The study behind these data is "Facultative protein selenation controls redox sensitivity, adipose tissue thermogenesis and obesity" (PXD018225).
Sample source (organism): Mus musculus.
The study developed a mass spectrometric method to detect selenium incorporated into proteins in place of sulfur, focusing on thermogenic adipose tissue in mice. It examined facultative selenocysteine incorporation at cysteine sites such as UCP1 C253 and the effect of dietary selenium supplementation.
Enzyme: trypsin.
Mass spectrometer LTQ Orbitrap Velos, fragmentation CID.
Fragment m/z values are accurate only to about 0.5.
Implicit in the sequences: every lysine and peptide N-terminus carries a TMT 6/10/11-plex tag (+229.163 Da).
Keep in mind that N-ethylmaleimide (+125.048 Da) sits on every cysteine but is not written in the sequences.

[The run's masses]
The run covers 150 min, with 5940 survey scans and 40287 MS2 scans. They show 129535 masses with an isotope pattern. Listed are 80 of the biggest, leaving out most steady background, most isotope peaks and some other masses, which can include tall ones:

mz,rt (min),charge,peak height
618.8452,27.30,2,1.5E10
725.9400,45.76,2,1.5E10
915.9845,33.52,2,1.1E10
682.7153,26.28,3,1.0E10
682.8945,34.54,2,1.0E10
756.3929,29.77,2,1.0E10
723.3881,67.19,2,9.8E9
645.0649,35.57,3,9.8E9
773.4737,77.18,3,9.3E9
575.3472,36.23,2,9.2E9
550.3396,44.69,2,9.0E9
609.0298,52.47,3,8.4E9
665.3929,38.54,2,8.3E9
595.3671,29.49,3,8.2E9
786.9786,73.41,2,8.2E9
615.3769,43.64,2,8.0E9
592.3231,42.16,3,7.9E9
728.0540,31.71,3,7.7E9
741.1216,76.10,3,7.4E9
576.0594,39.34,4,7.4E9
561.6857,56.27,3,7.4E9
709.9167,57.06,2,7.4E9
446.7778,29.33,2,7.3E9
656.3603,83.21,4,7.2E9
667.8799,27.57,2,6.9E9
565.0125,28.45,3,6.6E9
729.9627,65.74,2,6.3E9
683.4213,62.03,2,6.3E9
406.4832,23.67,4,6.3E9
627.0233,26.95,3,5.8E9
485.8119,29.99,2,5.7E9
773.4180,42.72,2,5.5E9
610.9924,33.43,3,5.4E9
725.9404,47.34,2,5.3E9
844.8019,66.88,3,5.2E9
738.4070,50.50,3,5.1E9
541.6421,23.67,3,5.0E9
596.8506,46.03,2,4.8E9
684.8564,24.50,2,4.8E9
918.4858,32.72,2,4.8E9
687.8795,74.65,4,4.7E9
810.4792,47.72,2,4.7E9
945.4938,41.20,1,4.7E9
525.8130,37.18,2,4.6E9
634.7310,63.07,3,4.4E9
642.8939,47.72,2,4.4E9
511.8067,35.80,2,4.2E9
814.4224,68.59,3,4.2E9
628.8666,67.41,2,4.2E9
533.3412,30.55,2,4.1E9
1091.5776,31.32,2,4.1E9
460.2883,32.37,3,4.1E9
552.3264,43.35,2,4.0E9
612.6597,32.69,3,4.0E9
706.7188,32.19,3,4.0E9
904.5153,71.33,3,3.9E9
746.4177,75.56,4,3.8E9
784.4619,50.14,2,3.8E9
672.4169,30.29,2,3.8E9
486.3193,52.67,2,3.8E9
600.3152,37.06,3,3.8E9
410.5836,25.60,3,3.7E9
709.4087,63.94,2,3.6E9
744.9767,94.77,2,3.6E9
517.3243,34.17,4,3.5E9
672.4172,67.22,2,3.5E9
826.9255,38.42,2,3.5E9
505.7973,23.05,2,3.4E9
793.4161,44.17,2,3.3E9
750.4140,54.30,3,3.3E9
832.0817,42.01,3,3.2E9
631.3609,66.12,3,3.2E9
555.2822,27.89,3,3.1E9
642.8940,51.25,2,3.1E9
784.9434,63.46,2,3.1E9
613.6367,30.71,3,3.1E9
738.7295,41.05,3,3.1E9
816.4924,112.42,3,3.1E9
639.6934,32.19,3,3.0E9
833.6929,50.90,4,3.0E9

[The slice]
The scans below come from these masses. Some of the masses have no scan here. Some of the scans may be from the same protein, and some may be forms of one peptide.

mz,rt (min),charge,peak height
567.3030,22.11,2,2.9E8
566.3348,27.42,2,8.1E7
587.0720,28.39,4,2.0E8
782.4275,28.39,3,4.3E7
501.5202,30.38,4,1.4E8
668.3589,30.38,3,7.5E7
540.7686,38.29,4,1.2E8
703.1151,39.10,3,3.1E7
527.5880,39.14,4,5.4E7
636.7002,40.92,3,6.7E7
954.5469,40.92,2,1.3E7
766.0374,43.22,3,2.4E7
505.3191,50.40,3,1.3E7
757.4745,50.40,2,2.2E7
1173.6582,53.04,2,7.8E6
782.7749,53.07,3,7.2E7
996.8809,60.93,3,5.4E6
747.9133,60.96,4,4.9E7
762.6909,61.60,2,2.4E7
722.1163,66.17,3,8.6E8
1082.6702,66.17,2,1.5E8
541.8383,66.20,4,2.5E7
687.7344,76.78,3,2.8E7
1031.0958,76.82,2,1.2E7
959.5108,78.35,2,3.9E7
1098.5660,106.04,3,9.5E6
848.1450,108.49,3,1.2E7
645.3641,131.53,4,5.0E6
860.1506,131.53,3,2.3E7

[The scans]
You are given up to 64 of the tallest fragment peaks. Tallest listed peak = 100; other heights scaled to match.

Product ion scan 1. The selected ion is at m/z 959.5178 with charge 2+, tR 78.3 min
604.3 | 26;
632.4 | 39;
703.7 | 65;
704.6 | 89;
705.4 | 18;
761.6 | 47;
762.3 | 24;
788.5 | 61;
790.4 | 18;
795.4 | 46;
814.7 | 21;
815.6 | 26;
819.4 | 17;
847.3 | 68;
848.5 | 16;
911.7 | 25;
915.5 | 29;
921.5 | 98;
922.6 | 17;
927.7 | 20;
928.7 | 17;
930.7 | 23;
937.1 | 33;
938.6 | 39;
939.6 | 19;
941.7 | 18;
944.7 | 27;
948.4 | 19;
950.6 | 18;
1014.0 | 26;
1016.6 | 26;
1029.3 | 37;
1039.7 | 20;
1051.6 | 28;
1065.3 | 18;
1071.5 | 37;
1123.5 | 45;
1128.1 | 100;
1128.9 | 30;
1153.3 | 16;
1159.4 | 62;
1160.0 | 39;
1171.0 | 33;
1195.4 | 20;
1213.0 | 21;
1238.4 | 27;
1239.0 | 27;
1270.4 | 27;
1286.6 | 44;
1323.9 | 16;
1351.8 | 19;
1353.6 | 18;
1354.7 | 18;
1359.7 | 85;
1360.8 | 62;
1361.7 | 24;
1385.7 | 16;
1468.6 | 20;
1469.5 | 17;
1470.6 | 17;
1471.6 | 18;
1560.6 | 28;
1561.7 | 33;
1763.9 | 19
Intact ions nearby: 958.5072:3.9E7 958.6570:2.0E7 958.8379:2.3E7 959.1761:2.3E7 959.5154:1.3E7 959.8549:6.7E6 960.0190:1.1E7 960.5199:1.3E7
Best match: TTTVYYIGWCK
How sure: firm
Alternatives: nothing close
From: MICOS complex subunit Mic27 (Apool, Q78IK4)
Explained peaks: y2 +CK = 604.3, y3 +W = 790.4, y4 +G = 847.3, y6 +YI = 1123.5, y7 +Y = 1286.6, y8 +V = 1385.7, b4 = 632.4, b5 +Y = 795.4, b7 +YI = 1071.5, precursor-H2O²⁺ = 950.6, y4 13C = 848.5

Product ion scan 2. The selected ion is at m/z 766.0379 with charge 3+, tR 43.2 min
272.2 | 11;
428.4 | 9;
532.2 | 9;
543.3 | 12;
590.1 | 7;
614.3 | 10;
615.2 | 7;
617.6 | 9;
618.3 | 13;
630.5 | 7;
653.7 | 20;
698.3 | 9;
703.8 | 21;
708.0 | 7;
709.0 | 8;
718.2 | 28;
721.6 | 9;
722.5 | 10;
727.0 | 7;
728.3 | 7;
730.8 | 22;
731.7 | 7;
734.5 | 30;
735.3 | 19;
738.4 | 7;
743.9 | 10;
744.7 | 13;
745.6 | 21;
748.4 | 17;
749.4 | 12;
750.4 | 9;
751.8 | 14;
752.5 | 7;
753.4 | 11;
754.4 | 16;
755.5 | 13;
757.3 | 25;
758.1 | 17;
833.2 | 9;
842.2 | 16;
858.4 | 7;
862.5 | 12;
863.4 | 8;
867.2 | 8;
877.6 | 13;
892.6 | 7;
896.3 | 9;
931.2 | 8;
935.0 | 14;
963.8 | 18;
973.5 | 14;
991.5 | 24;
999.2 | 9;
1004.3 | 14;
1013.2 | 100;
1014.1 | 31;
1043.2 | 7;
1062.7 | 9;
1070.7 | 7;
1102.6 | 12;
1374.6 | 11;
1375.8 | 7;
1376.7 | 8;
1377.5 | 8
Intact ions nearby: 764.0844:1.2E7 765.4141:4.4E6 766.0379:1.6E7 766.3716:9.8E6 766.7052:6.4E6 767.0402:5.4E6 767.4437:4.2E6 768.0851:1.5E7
Best match: HLCEPGADGAETFADGVPR
How sure: firm
Alternatives: nothing close
From: Chromodomain-helicase-DNA-binding protein 4 (Chd4, Q6PDQ2) (or a close relative)
Explained peaks: y2 +PR = 272.2, y4 +GV = 428.4, y5 +D = 543.3, y6 +A = 614.3, y8 +TF = 862.5, y15²⁺ = 730.8, b11²⁺ = 718.2, b13²⁺ +TF = 842.2, b14²⁺ +A = 877.6, b15²⁺ +D = 935.0, b16²⁺ +G = 963.8, b17²⁺ +V = 1013.2, y15-H2O²⁺ = 721.6, b11-H2O²⁺ = 709.0, b13-H2O²⁺ = 833.2, y10²⁺ or b7²⁺ = 532.2, y13²⁺ or b10²⁺ = 653.7, b6-H2O or y9-H2O = 973.5, y9 or b6 = 991.5, y10 or b7 = 1062.7, y8 13C = 863.4

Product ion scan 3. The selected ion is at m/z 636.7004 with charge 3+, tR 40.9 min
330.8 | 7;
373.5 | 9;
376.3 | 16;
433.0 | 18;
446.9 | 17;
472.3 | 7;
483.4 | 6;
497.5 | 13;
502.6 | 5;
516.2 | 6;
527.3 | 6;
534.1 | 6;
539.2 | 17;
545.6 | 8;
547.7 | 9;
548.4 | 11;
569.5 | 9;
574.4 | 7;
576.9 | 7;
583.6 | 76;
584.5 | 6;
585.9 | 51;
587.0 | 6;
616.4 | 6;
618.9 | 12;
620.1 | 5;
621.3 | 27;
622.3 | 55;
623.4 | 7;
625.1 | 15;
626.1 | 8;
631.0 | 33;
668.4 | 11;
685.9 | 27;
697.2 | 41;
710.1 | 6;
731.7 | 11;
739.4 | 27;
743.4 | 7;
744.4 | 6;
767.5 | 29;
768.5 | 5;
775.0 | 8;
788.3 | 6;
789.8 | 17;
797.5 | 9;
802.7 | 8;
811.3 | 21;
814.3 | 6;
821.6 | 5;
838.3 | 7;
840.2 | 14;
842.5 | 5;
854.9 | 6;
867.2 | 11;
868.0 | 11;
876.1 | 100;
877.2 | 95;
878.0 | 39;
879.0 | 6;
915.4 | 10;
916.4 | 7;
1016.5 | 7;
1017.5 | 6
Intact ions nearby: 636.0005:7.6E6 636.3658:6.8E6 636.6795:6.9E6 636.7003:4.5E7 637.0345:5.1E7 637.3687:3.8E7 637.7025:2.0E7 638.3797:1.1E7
Best match: TKGFTTAVQCLR
How sure: firm
Alternatives: nothing close
From: 1-acyl-sn-glycerol-3-phosphate acyltransferase gamma (Agpat3, Q9D517)
Explained peaks: y3 +CLR = 516.2, y5 +VQ = 743.4, y6 +A = 814.3, y7 +T = 915.4, y8 +T = 1016.5, y11²⁺ +KGF = 789.8, b3²⁺ +TKG = 373.5, b4²⁺ +F = 446.9, b5²⁺ +T = 497.5, b6²⁺ +T = 547.7, b7²⁺ +A = 583.6, b9²⁺ +VQ = 697.2, b10²⁺ +C = 811.3, b11²⁺ +L = 868.0, precursor-H2O³⁺ = 631.0, y7 13C = 916.4

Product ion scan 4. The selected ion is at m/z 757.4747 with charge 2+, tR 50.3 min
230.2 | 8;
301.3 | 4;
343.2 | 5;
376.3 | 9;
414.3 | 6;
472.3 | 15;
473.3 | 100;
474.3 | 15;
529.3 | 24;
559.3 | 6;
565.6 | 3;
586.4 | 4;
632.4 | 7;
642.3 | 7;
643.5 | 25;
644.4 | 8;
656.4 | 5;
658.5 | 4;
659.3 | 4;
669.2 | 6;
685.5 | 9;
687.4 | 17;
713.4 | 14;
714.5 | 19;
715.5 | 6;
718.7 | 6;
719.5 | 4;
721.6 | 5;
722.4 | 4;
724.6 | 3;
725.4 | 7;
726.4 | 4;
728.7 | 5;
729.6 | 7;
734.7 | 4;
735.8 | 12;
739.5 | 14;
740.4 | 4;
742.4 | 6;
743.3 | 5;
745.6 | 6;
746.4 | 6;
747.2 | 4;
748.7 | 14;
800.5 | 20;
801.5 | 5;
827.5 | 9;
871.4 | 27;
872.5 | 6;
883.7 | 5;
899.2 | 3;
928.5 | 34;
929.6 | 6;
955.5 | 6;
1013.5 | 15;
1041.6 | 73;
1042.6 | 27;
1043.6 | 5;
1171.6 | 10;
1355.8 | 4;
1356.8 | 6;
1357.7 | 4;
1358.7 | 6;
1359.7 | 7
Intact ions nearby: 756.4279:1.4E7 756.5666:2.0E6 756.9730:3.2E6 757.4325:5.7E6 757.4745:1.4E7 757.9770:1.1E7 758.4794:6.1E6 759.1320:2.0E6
Best match: LESQLAGIPK
How sure: firm
Alternatives: nothing close
From: ATP-binding cassette sub-family D member 2 (Abcd2, Q61285)
Explained peaks: y1 +K = 376.3, y2 +P = 473.3, y3 +I = 586.4, y4 +G = 643.5, y5 +A = 714.5, y6 +L = 827.5, y6²⁺ = 414.3, y9 +ESQ = 1171.6, b1 +L = 343.2, b2 +E = 472.3, b3 +S = 559.3, b4 +Q = 687.4, b5 +L = 800.5, b6 +A = 871.4, b7 +G = 928.5, b8 +I = 1041.6, a8 = 1013.5, precursor-H2O²⁺ = 748.7, y2 13C = 474.3, y4 13C = 644.4, y5 13C = 715.5, b5 13C = 801.5, b6 13C = 872.5, b7 13C = 929.6

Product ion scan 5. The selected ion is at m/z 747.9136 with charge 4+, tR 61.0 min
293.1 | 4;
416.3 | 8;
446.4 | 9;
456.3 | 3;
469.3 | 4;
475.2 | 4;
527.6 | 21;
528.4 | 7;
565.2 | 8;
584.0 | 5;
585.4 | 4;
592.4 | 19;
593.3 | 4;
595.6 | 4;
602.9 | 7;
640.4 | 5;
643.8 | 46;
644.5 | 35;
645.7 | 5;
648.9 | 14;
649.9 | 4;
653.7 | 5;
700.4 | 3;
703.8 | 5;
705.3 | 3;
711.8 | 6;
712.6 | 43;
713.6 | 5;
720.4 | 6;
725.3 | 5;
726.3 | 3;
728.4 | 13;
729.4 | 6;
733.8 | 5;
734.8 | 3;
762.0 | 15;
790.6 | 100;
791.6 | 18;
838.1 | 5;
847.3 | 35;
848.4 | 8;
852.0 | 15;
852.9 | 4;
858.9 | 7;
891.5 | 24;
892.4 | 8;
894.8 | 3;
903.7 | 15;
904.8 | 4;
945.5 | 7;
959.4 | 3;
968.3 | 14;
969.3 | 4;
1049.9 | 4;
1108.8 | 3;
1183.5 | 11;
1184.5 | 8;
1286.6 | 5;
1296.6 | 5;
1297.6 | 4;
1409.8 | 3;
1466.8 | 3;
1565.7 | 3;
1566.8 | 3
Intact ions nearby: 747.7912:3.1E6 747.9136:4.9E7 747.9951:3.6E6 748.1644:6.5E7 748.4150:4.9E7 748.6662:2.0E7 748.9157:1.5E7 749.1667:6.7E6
Best match: SVPTNYYELLGVHPGASAEEIKR
How sure: firm
Alternatives: nothing close
From: DnaJ homolog subfamily C member 4 (Dnajc4, Q9D844)
Explained peaks: y10²⁺ = 643.8, y11²⁺ +H = 712.6, y12²⁺ +V = 762.0, y13²⁺ +G = 790.6, y13³⁺ = 527.6, y14²⁺ +L = 847.3, y14³⁺ = 565.2, y15²⁺ +L = 903.7, y16²⁺ +E = 968.3, b2 +SV = 416.3, b5 +PTN = 728.4, b6 +Y = 891.5, b6²⁺ = 446.4, b8 +YE = 1183.5, b8²⁺ = 592.4, b9 +L = 1296.6, b9²⁺ = 648.9, b10 +L = 1409.8, b11 +G = 1466.8, b12 +V = 1565.7, b13²⁺ +H = 852.0, y14-H2O²⁺ = 838.1, b5 13C = 729.4, b6 13C = 892.4, b8 13C = 1184.5, b9 13C = 1297.6

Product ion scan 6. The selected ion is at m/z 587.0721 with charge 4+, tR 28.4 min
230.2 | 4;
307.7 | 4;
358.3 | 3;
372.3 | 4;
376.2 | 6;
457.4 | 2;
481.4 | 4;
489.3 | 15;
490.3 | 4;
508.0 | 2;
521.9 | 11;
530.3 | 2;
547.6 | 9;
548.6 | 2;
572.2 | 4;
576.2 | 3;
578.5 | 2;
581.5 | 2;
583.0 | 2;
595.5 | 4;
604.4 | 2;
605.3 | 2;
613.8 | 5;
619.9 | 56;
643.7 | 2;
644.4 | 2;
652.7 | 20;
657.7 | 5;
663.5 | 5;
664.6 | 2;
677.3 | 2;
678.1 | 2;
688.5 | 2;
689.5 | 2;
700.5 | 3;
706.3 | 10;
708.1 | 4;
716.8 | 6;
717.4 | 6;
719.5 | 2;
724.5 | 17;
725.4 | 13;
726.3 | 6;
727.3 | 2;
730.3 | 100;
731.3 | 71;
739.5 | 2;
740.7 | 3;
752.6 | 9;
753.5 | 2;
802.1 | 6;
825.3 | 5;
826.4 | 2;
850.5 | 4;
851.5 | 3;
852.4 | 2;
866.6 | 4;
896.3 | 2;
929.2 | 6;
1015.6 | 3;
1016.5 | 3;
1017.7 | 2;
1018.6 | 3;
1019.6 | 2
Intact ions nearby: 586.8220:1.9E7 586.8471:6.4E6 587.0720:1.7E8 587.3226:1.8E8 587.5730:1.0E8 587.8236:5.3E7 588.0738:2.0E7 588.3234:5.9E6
Best match: CREVAENCKDIK
How sure: firm
Alternatives: nothing close
From: Isocitrate dehydrogenase [NAD] subunit alpha, mitochondrial (Idh3a, Q9D6R2)
Explained peaks: y1 +K = 376.2, y2 +I = 489.3, y3 +D = 604.4, y6²⁺ +NCK = 652.7, y8²⁺ +AE = 752.6, y9²⁺ +V = 802.1, y10²⁺ +E = 866.6, b6²⁺ = 521.9, b10²⁺ = 929.2, b10³⁺ = 619.9, y2 13C = 490.3

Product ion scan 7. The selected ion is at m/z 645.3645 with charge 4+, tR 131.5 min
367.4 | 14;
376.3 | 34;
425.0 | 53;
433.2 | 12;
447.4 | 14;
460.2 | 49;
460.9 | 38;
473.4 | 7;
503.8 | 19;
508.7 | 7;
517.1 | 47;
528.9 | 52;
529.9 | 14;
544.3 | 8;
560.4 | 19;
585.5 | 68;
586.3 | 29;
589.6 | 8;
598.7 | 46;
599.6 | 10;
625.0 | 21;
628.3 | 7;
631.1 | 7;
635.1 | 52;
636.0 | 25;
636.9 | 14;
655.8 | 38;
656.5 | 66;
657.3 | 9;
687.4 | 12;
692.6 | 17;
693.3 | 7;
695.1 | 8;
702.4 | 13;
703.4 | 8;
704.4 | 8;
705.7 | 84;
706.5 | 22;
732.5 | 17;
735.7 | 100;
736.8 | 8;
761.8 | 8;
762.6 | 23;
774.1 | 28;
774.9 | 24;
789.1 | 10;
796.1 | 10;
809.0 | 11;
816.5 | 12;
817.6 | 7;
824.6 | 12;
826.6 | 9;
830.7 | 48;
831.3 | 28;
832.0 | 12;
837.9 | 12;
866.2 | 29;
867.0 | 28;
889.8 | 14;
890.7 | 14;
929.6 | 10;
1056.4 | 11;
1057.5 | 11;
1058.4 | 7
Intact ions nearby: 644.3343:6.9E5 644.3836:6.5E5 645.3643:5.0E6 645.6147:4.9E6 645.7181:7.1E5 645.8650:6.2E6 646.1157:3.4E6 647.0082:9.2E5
Best match: LMCPQEIVDYIADKK
How sure: firm
Alternatives: nothing close
From: Acyl carrier protein, mitochondrial (Ndufab1, Q9CR21)
Explained peaks: y1 +K = 376.3, y2²⁺ +K = 367.4, y3²⁺ +D = 425.0, y4²⁺ +A = 460.2, y5²⁺ +I = 517.1, y6²⁺ +Y = 598.7, y7²⁺ +D = 655.8, y8²⁺ +V = 705.7, y9²⁺ +I = 761.8, y9³⁺ = 508.7, y10²⁺ +E = 826.6, y11²⁺ +Q = 890.7, b3 +LMC = 702.4, b6 +PQE = 1056.4, b7²⁺ +I = 585.5, b8²⁺ +V = 635.1, b9²⁺ +D = 692.6, b10²⁺ +Y = 774.1, b11²⁺ +I = 830.7, b12²⁺ +A = 866.2

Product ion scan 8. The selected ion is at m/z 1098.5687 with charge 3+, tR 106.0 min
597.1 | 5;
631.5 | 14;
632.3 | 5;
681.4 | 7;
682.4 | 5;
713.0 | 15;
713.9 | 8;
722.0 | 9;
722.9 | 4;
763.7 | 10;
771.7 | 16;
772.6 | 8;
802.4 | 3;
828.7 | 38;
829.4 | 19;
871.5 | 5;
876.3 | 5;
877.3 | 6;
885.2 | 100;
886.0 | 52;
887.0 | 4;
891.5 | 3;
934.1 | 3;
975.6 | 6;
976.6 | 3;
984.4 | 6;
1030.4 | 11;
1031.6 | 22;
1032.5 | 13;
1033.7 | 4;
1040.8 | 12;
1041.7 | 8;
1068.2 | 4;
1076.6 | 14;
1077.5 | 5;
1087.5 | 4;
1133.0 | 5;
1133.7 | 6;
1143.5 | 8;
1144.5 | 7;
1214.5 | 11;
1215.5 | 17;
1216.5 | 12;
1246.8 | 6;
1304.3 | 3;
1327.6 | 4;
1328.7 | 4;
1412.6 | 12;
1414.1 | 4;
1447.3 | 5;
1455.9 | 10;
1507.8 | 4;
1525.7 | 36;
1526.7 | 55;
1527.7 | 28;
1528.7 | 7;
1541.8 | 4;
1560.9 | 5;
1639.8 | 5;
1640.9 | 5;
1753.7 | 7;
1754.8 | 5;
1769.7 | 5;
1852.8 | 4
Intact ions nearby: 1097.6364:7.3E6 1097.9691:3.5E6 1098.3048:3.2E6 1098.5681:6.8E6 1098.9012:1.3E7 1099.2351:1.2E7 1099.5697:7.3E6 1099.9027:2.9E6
Best match: ADHQPLTEASYVNLPTIALCNTDSPLR
How sure: firm
Alternatives: nothing close
From: Small ribosomal subunit protein uS2 (Rpsa, P14206)
Explained peaks: y7 = 802.4, y8 +C = 1030.4, y9 +L = 1143.5, y10 +A = 1214.5, y11 +I = 1327.6, y13 +PT = 1525.7, y13²⁺ = 763.7, b4 = 681.4, b6 +PL = 891.5, b11²⁺ = 722.0, b12 +V = 1541.8, b12²⁺ = 771.7, b13²⁺ +N = 828.7, b14²⁺ +L = 885.2, b17²⁺ +PTI = 1040.8, b20²⁺ +ALC = 1246.8, b10-H2O²⁺ = 631.5, b17-H2O²⁺ = 1031.6, y9 13C = 1144.5, y11 13C = 1328.7

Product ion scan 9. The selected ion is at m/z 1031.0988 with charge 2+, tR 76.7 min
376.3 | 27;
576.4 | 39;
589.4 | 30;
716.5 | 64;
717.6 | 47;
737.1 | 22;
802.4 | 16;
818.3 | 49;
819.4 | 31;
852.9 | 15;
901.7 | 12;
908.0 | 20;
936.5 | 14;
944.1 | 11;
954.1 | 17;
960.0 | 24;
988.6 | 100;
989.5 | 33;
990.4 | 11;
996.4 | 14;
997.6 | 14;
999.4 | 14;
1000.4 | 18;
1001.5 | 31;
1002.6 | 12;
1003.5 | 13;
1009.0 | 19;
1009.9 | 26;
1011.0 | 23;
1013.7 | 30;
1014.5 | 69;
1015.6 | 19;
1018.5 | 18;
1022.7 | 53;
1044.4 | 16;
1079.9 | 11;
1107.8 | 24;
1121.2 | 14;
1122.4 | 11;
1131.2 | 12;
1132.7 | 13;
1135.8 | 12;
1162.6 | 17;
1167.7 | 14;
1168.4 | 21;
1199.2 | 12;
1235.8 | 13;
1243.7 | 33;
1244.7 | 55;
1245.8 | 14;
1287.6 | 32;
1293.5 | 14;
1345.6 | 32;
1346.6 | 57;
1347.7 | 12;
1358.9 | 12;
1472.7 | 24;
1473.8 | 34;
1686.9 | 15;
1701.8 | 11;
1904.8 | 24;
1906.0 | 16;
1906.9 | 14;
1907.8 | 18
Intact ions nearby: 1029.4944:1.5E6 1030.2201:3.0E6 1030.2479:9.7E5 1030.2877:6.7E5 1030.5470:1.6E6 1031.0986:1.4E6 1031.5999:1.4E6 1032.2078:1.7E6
Best match: MLDNDSILVDAIRK
How sure: firm
Alternatives: nothing close
From: CCR4-NOT transcription complex subunit 3 (Cnot3, Q8K0V4)
Explained peaks: y1 +K = 376.3, y4 +AIR = 716.5, y9 = 1243.7, y10 +D = 1358.9, y11 +N = 1472.7, y11²⁺ = 737.1, b3 +MLD = 589.4, b5 +ND = 818.3, b7 +SI = 1018.5, b10 +LVD = 1345.6, b7-H2O = 1000.4, b7-NH3 = 1001.5, b5 13C = 819.4, b7-NH3 13C = 1002.6

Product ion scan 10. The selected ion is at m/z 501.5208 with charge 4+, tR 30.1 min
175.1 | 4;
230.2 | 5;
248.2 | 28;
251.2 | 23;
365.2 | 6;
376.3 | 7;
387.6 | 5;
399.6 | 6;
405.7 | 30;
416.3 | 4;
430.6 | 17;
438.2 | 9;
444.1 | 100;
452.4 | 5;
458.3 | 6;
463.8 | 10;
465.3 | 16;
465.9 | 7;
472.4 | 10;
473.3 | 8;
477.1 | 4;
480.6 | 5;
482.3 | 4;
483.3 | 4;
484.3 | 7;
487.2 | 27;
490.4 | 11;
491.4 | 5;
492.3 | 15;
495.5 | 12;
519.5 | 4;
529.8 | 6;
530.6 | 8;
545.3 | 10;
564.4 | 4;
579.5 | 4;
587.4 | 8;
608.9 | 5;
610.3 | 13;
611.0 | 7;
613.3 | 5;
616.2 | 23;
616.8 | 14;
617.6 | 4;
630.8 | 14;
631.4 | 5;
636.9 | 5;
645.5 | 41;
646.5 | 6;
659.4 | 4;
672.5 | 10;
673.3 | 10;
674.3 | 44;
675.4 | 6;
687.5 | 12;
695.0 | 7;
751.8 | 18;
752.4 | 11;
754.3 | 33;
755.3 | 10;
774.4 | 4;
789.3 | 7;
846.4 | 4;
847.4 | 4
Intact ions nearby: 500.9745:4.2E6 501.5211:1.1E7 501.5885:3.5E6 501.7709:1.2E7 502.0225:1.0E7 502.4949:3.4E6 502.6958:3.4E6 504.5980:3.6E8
Best match: WEEDRDTVIEGLRR
How sure: firm
Alternatives: nothing close
From: 1-acyl-sn-glycerol-3-phosphate acyltransferase gamma (Agpat3, Q9D517)
Explained peaks: y1 +R = 175.1, y4²⁺ +GLR = 251.2, y8²⁺ = 472.4, y9²⁺ +D = 529.8, y10³⁺ +R = 405.7, y12³⁺ +ED = 487.2, b1 +W = 416.3, b2 +E = 545.3, b3 +E = 674.3, b4 +D = 789.3, b8²⁺ = 630.8, b9²⁺ +I = 687.5, b10²⁺ +E = 751.8, y4-NH3 = 484.3, y3 or y11³⁺ = 444.1, b3 13C = 675.4

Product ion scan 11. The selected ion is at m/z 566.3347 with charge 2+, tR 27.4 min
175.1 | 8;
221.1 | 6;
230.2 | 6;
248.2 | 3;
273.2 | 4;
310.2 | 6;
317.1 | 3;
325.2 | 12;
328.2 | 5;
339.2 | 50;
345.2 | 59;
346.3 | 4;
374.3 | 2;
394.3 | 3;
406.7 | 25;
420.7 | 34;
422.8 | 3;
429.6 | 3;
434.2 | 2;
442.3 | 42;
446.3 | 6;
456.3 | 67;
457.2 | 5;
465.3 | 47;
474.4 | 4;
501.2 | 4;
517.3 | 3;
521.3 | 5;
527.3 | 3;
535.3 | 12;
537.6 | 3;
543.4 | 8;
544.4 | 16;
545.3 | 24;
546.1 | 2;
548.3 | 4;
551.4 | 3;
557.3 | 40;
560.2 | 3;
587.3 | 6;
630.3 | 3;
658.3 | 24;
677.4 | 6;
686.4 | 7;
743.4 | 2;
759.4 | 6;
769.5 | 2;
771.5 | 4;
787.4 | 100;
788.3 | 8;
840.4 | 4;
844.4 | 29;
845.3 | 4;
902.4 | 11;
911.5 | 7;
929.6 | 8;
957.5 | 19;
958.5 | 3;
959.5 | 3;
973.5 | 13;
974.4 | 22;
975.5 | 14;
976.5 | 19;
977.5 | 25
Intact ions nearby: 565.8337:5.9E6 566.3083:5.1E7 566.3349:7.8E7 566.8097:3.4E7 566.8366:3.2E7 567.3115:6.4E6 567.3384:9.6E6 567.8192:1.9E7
Best match: DTVIEGLR
How sure: firm
Alternatives: nothing close
From: 1-acyl-sn-glycerol-3-phosphate acyltransferase gamma (Agpat3, Q9D517)
Explained peaks: y1 +R = 175.1, y4 +EGL = 474.4, y5 +I = 587.3, y6 +V = 686.4, y7 +T = 787.4, b2 +DT = 446.3, b3 +V = 545.3, b4 +I = 658.3, b6 +EG = 844.4, b7 +L = 957.5, y3-NH3 = 328.2, b3-H2O = 527.3, a1 = 317.1, a3 = 517.3, a4 = 630.3, a5 = 759.4, a7 = 929.6, y3 or b1 = 345.2, precursor-H2O²⁺ = 557.3, b3 13C = 546.1, y7 13C = 788.3, b6 13C = 845.3, b7 13C = 958.5

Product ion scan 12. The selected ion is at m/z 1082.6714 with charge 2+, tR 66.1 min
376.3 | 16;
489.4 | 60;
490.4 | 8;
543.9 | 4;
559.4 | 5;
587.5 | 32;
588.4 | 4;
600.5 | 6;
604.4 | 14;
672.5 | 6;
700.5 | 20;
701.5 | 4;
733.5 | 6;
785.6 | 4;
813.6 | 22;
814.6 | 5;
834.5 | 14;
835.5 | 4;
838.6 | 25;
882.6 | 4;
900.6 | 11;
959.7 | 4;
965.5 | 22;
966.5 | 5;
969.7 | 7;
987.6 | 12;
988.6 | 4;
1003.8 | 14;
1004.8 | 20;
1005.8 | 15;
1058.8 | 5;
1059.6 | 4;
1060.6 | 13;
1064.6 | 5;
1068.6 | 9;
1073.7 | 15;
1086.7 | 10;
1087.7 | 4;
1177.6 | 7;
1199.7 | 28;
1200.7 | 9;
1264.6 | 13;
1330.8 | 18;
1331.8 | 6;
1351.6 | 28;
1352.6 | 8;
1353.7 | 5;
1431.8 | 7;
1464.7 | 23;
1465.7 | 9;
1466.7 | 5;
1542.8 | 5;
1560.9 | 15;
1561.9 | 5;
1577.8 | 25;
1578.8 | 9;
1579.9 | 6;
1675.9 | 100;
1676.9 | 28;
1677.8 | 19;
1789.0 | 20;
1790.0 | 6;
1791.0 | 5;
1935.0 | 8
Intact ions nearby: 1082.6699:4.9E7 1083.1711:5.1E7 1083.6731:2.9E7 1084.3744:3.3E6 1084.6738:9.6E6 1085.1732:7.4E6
Best match: KIISSVIMTEDIK
How sure: firm
Alternatives: nothing close
From: Eukaryotic translation initiation factor 4 gamma 1 (Eif4g1, Q6NZJ6)
Explained peaks: y1 +K = 376.3, y2 +I = 489.4, y3 +D = 604.4, y4 +E = 733.5, y5 +T = 834.5, y6 +M = 965.5, y8 +VI = 1177.6, y9 +S = 1264.6, y10 +S = 1351.6, y11 +I = 1464.7, y12 +I = 1577.8, b1 +K = 587.5, b2 +I = 700.5, b3 +I = 813.6, b4 +S = 900.6, b5 +S = 987.6, b6 +V = 1086.7, b6²⁺ = 543.9, b7 +I = 1199.7, b7²⁺ = 600.5, b8 +M = 1330.8, b9 +T = 1431.8, b10 +E = 1560.9, b11 +D = 1675.9, b11²⁺ = 838.6, b12 +I = 1789.0, y7-H2O = 1060.6, b4-H2O = 882.6, b5-H2O = 969.7, b10-H2O = 1542.8, a1 = 559.4, a2 = 672.5, a3 = 785.6, a5 = 959.7, a6 = 1058.8, precursor-H2O²⁺ = 1073.7, y2 13C = 490.4, b1 13C = 588.4, b2 13C = 701.5, b3 13C = 814.6, y5 13C = 835.5, y6 13C = 966.5, b5 13C = 988.6, b6 13C = 1087.7, b7 13C = 1200.7, b8 13C = 1331.8, y10 13C = 1352.6, y11 13C = 1465.7, b10 13C = 1561.9, y12 13C = 1578.8, b11 13C = 1676.9, b12 13C = 1790.0

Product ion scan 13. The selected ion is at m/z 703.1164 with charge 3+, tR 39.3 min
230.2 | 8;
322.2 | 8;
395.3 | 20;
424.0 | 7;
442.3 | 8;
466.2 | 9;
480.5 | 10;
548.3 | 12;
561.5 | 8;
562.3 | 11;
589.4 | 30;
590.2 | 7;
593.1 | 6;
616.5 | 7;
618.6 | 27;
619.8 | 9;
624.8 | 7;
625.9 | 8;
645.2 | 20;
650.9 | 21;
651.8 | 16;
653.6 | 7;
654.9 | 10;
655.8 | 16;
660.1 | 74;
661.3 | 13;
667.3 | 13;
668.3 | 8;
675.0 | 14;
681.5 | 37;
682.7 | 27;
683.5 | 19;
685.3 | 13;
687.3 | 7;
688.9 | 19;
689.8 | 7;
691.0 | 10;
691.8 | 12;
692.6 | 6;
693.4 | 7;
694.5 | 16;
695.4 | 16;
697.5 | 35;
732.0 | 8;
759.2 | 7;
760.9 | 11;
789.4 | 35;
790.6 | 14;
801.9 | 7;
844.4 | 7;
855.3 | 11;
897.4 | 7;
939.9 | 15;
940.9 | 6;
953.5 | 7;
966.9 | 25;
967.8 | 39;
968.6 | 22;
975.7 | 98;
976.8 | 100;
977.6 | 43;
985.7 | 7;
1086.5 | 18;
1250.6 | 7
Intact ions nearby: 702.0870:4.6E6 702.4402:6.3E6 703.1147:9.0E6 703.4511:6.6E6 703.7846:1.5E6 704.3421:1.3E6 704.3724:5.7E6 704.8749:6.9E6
Best match: KSDGIYIINLKR
How sure: firm
Alternatives: nothing close
From: Small ribosomal subunit protein uS2 (Rpsa, P14206)
Explained peaks: y6 = 985.7, y9²⁺ +GIY = 660.1, y11²⁺ +SD = 760.9, b3 +KSD = 789.4, b3²⁺ = 395.3, b4²⁺ +G = 424.0, b5²⁺ +I = 480.5, b6²⁺ +Y = 562.3, b7²⁺ +I = 618.6, b8²⁺ +I = 675.0, b9²⁺ +N = 732.0, b11³⁺ or y3 = 645.2, precursor-H2O³⁺ = 697.5, b3 13C = 790.6

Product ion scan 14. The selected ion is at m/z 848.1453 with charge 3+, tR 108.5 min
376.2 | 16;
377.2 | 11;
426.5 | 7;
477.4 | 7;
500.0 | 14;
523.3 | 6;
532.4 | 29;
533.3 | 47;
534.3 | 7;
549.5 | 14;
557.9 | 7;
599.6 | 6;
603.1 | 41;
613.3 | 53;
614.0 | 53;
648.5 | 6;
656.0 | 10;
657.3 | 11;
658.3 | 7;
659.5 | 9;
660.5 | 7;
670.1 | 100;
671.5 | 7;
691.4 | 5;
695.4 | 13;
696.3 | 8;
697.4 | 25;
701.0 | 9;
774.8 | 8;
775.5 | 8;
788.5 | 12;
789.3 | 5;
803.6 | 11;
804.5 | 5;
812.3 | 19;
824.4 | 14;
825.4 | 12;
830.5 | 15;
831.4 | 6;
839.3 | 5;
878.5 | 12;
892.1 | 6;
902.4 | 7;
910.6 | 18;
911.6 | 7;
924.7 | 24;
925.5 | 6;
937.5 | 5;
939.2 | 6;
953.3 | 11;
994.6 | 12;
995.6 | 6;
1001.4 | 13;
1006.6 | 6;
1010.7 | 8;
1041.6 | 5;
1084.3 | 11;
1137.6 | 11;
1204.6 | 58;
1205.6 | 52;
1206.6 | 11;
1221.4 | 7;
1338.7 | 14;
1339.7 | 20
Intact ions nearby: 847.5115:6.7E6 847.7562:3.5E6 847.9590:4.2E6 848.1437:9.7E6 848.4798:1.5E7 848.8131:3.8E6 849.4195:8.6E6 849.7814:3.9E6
Best match: LNHN(deam)AAFVQIPIGLEGDFK
How sure: tentative
Alternatives: LN(deam)HNAAFVQIPIGLEGDFK (tentative)
The fragments leave the site open.
From: Elongation factor G, mitochondrial (Gfm1, Q8K0D5)
Explained peaks, taking the likeliest candidate: y1 +K = 376.2, y2 +F = 523.3, y4 +GD = 695.4, y5 +E = 824.4, y6 +L = 937.5, y7 +G = 994.6, y9 +PI = 1204.6, y9²⁺ = 603.1, y10²⁺ +I = 659.5, b6²⁺ = 426.5, b7²⁺ +F = 500.0, b8²⁺ +V = 549.5, b9²⁺ +Q = 613.3, b10 +I = 1338.7, b10²⁺ = 670.1, b13²⁺ +PIG = 803.6, b15²⁺ +LE = 924.7, b16²⁺ +G = 953.3, b17²⁺ +D = 1010.7, b18²⁺ +F = 1084.3, b4-H2O = 691.4, b17-H2O²⁺ = 1001.4, y7 13C = 995.6, y9 13C = 1205.6

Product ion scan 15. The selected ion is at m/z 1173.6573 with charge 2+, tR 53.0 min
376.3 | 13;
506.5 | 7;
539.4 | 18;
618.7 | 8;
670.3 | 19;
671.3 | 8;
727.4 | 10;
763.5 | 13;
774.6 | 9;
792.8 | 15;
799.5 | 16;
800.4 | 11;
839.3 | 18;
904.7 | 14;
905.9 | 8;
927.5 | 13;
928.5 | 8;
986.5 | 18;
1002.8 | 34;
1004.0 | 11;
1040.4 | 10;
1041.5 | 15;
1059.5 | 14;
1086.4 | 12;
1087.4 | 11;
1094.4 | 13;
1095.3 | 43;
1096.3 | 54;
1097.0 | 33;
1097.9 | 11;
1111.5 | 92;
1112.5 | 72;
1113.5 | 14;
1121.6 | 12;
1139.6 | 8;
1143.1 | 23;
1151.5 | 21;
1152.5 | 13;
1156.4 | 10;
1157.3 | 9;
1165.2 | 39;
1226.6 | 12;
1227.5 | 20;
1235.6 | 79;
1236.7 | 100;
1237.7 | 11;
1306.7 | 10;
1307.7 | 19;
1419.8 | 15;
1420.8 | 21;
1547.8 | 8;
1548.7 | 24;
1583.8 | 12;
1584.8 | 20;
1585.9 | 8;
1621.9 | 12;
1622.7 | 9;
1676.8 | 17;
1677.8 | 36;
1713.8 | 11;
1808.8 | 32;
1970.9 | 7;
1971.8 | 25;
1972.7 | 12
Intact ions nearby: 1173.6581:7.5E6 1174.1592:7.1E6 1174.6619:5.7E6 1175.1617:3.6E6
Best match: LYQEKDALQEMYK
How sure: firm
Alternatives: nothing close
From: 1-acyl-sn-glycerol-3-phosphate acyltransferase gamma (Agpat3, Q9D517)
Explained peaks: y1 +K = 376.3, y2 +Y = 539.4, y3 +M = 670.3, y4 +E = 799.5, y5 +Q = 927.5, y6 +L = 1040.4, y7 +A = 1111.5, y8 +D = 1226.6, y9 +K = 1583.8, y9²⁺ = 792.8, y12²⁺ +YQE = 1002.8, b2 +LY = 506.5, b4 +QE = 763.5, b6 +KD = 1235.6, b7 +A = 1306.7, b8 +L = 1419.8, b9 +Q = 1547.8, b9²⁺ = 774.6, b10 +E = 1676.8, b11²⁺ +M = 904.7, b12 +Y = 1970.9, y3 13C = 671.3, y5 13C = 928.5, y7 13C = 1112.5

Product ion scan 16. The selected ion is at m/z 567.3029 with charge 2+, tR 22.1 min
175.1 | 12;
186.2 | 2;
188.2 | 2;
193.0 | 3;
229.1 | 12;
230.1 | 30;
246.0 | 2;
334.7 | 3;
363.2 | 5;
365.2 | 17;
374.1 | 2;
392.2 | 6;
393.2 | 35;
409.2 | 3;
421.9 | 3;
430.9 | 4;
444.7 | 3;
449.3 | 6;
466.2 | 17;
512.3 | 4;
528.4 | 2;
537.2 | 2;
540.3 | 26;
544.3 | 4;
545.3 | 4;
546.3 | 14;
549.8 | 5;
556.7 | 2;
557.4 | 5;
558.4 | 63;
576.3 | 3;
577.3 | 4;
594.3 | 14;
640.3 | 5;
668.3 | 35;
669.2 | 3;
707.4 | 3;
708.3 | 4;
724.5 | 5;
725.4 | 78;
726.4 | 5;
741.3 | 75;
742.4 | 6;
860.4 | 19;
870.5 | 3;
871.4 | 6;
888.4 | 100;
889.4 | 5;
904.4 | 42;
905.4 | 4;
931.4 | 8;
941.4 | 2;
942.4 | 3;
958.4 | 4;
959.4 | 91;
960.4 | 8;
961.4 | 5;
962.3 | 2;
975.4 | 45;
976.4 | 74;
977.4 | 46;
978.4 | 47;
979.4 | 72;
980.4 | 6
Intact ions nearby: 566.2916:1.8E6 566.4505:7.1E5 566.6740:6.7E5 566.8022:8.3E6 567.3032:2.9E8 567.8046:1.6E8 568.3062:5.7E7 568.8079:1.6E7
Best match: YFQGYAR
How sure: firm
Alternatives: nothing close
From: Leukotriene C4 synthase (Ltc4s, Q60860)
Explained peaks: y1 +R = 175.1, y2 +A = 246.0, y3 +Y = 409.2, y4 +G = 466.2, y5 +Q = 594.3, y6 +F = 741.3, b1 +Y = 393.2, b2 +F = 540.3, b3 +Q = 668.3, b4 +G = 725.4, b5 +Y = 888.4, b6 +A = 959.4, y2-NH3 = 229.1, y3-NH3 = 392.2, y4-NH3 = 449.3, y5-NH3 = 577.3, b4-H2O = 707.4, b4-NH3 = 708.3, b5-H2O = 870.5, b5-NH3 = 871.4, b6-H2O = 941.4, b6-NH3 = 942.4, a1 = 365.2, a2 = 512.3, a3 = 640.3, a5 = 860.4, a6 = 931.4, precursor-H2O²⁺ = 558.4, b3 13C = 669.2, b4 13C = 726.4, y6 13C = 742.4, b5 13C = 889.4, b6 13C = 960.4

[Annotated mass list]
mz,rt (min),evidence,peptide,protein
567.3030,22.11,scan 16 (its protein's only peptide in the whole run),YFQGYAR,Ltc4s (rests on one peptide)
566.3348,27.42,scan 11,DTVIEGLR,Agpat3
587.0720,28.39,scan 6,CREVAENCKDIK,Idh3a
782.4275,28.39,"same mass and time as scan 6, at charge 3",CREVAENCKDIK,Idh3a
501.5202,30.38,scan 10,WEEDRDTVIEGLRR,Agpat3
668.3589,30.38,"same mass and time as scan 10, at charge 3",WEEDRDTVIEGLRR,Agpat3
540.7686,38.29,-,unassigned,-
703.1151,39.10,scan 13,KSDGIYIINLKR,Rpsa
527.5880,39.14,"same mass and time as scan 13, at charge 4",KSDGIYIINLKR,Rpsa
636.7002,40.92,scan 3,TKGFTTAVQCLR,Agpat3
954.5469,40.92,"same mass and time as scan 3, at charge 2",TKGFTTAVQCLR,Agpat3
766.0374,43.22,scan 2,HLCEPGADGAETFADGVPR,Chd4 (or a close relative)
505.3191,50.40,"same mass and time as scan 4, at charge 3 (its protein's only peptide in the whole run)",LESQLAGIPK,Abcd2 (rests on one peptide)
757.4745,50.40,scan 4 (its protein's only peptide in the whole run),LESQLAGIPK,Abcd2 (rests on one peptide)
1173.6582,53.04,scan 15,LYQEKDALQEMYK,Agpat3
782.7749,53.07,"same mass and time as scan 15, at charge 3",LYQEKDALQEMYK,Agpat3
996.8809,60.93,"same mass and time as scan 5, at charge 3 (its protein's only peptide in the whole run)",SVPTNYYELLGVHPGASAEEIKR,Dnajc4 (rests on one peptide)
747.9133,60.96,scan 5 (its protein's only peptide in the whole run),SVPTNYYELLGVHPGASAEEIKR,Dnajc4 (rests on one peptide)
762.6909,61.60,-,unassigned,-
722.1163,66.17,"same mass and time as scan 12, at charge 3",KIISSVIMTEDIK,Eif4g1
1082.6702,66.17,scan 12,KIISSVIMTEDIK,Eif4g1
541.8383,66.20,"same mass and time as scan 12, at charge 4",KIISSVIMTEDIK,Eif4g1
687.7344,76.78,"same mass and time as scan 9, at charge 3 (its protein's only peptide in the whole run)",MLDNDSILVDAIRK,Cnot3 (rests on one peptide)
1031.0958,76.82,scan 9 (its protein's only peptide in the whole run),MLDNDSILVDAIRK,Cnot3 (rests on one peptide)
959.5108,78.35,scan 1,TTTVYYIGWCK,Apool
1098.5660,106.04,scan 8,ADHQPLTEASYVNLPTIALCNTDSPLR,Rpsa
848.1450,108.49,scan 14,LNHN(deam)AAFVQIPIGLEGDFK (site uncertain),Gfm1
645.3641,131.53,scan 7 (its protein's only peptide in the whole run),LMCPQEIVDYIADKK,Ndufab1 (rests on one peptide)
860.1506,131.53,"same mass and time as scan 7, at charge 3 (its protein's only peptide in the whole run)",LMCPQEIVDYIADKK,Ndufab1 (rests on one peptide)

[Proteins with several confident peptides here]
- Scans 3, 10, 11 and 15: 4 peptides of 1-acyl-sn-glycerol-3-phosphate acyltransferase gamma (Agpat3, Q9D517). These scans cover residues 148-161, 208-219 and 277-289 of its 376 residues.
- Scans 8 and 13: 2 peptides of Small ribosomal subunit protein uS2 (Rpsa, P14206). These scans cover residues 42-53 and 129-155 of its 295 residues.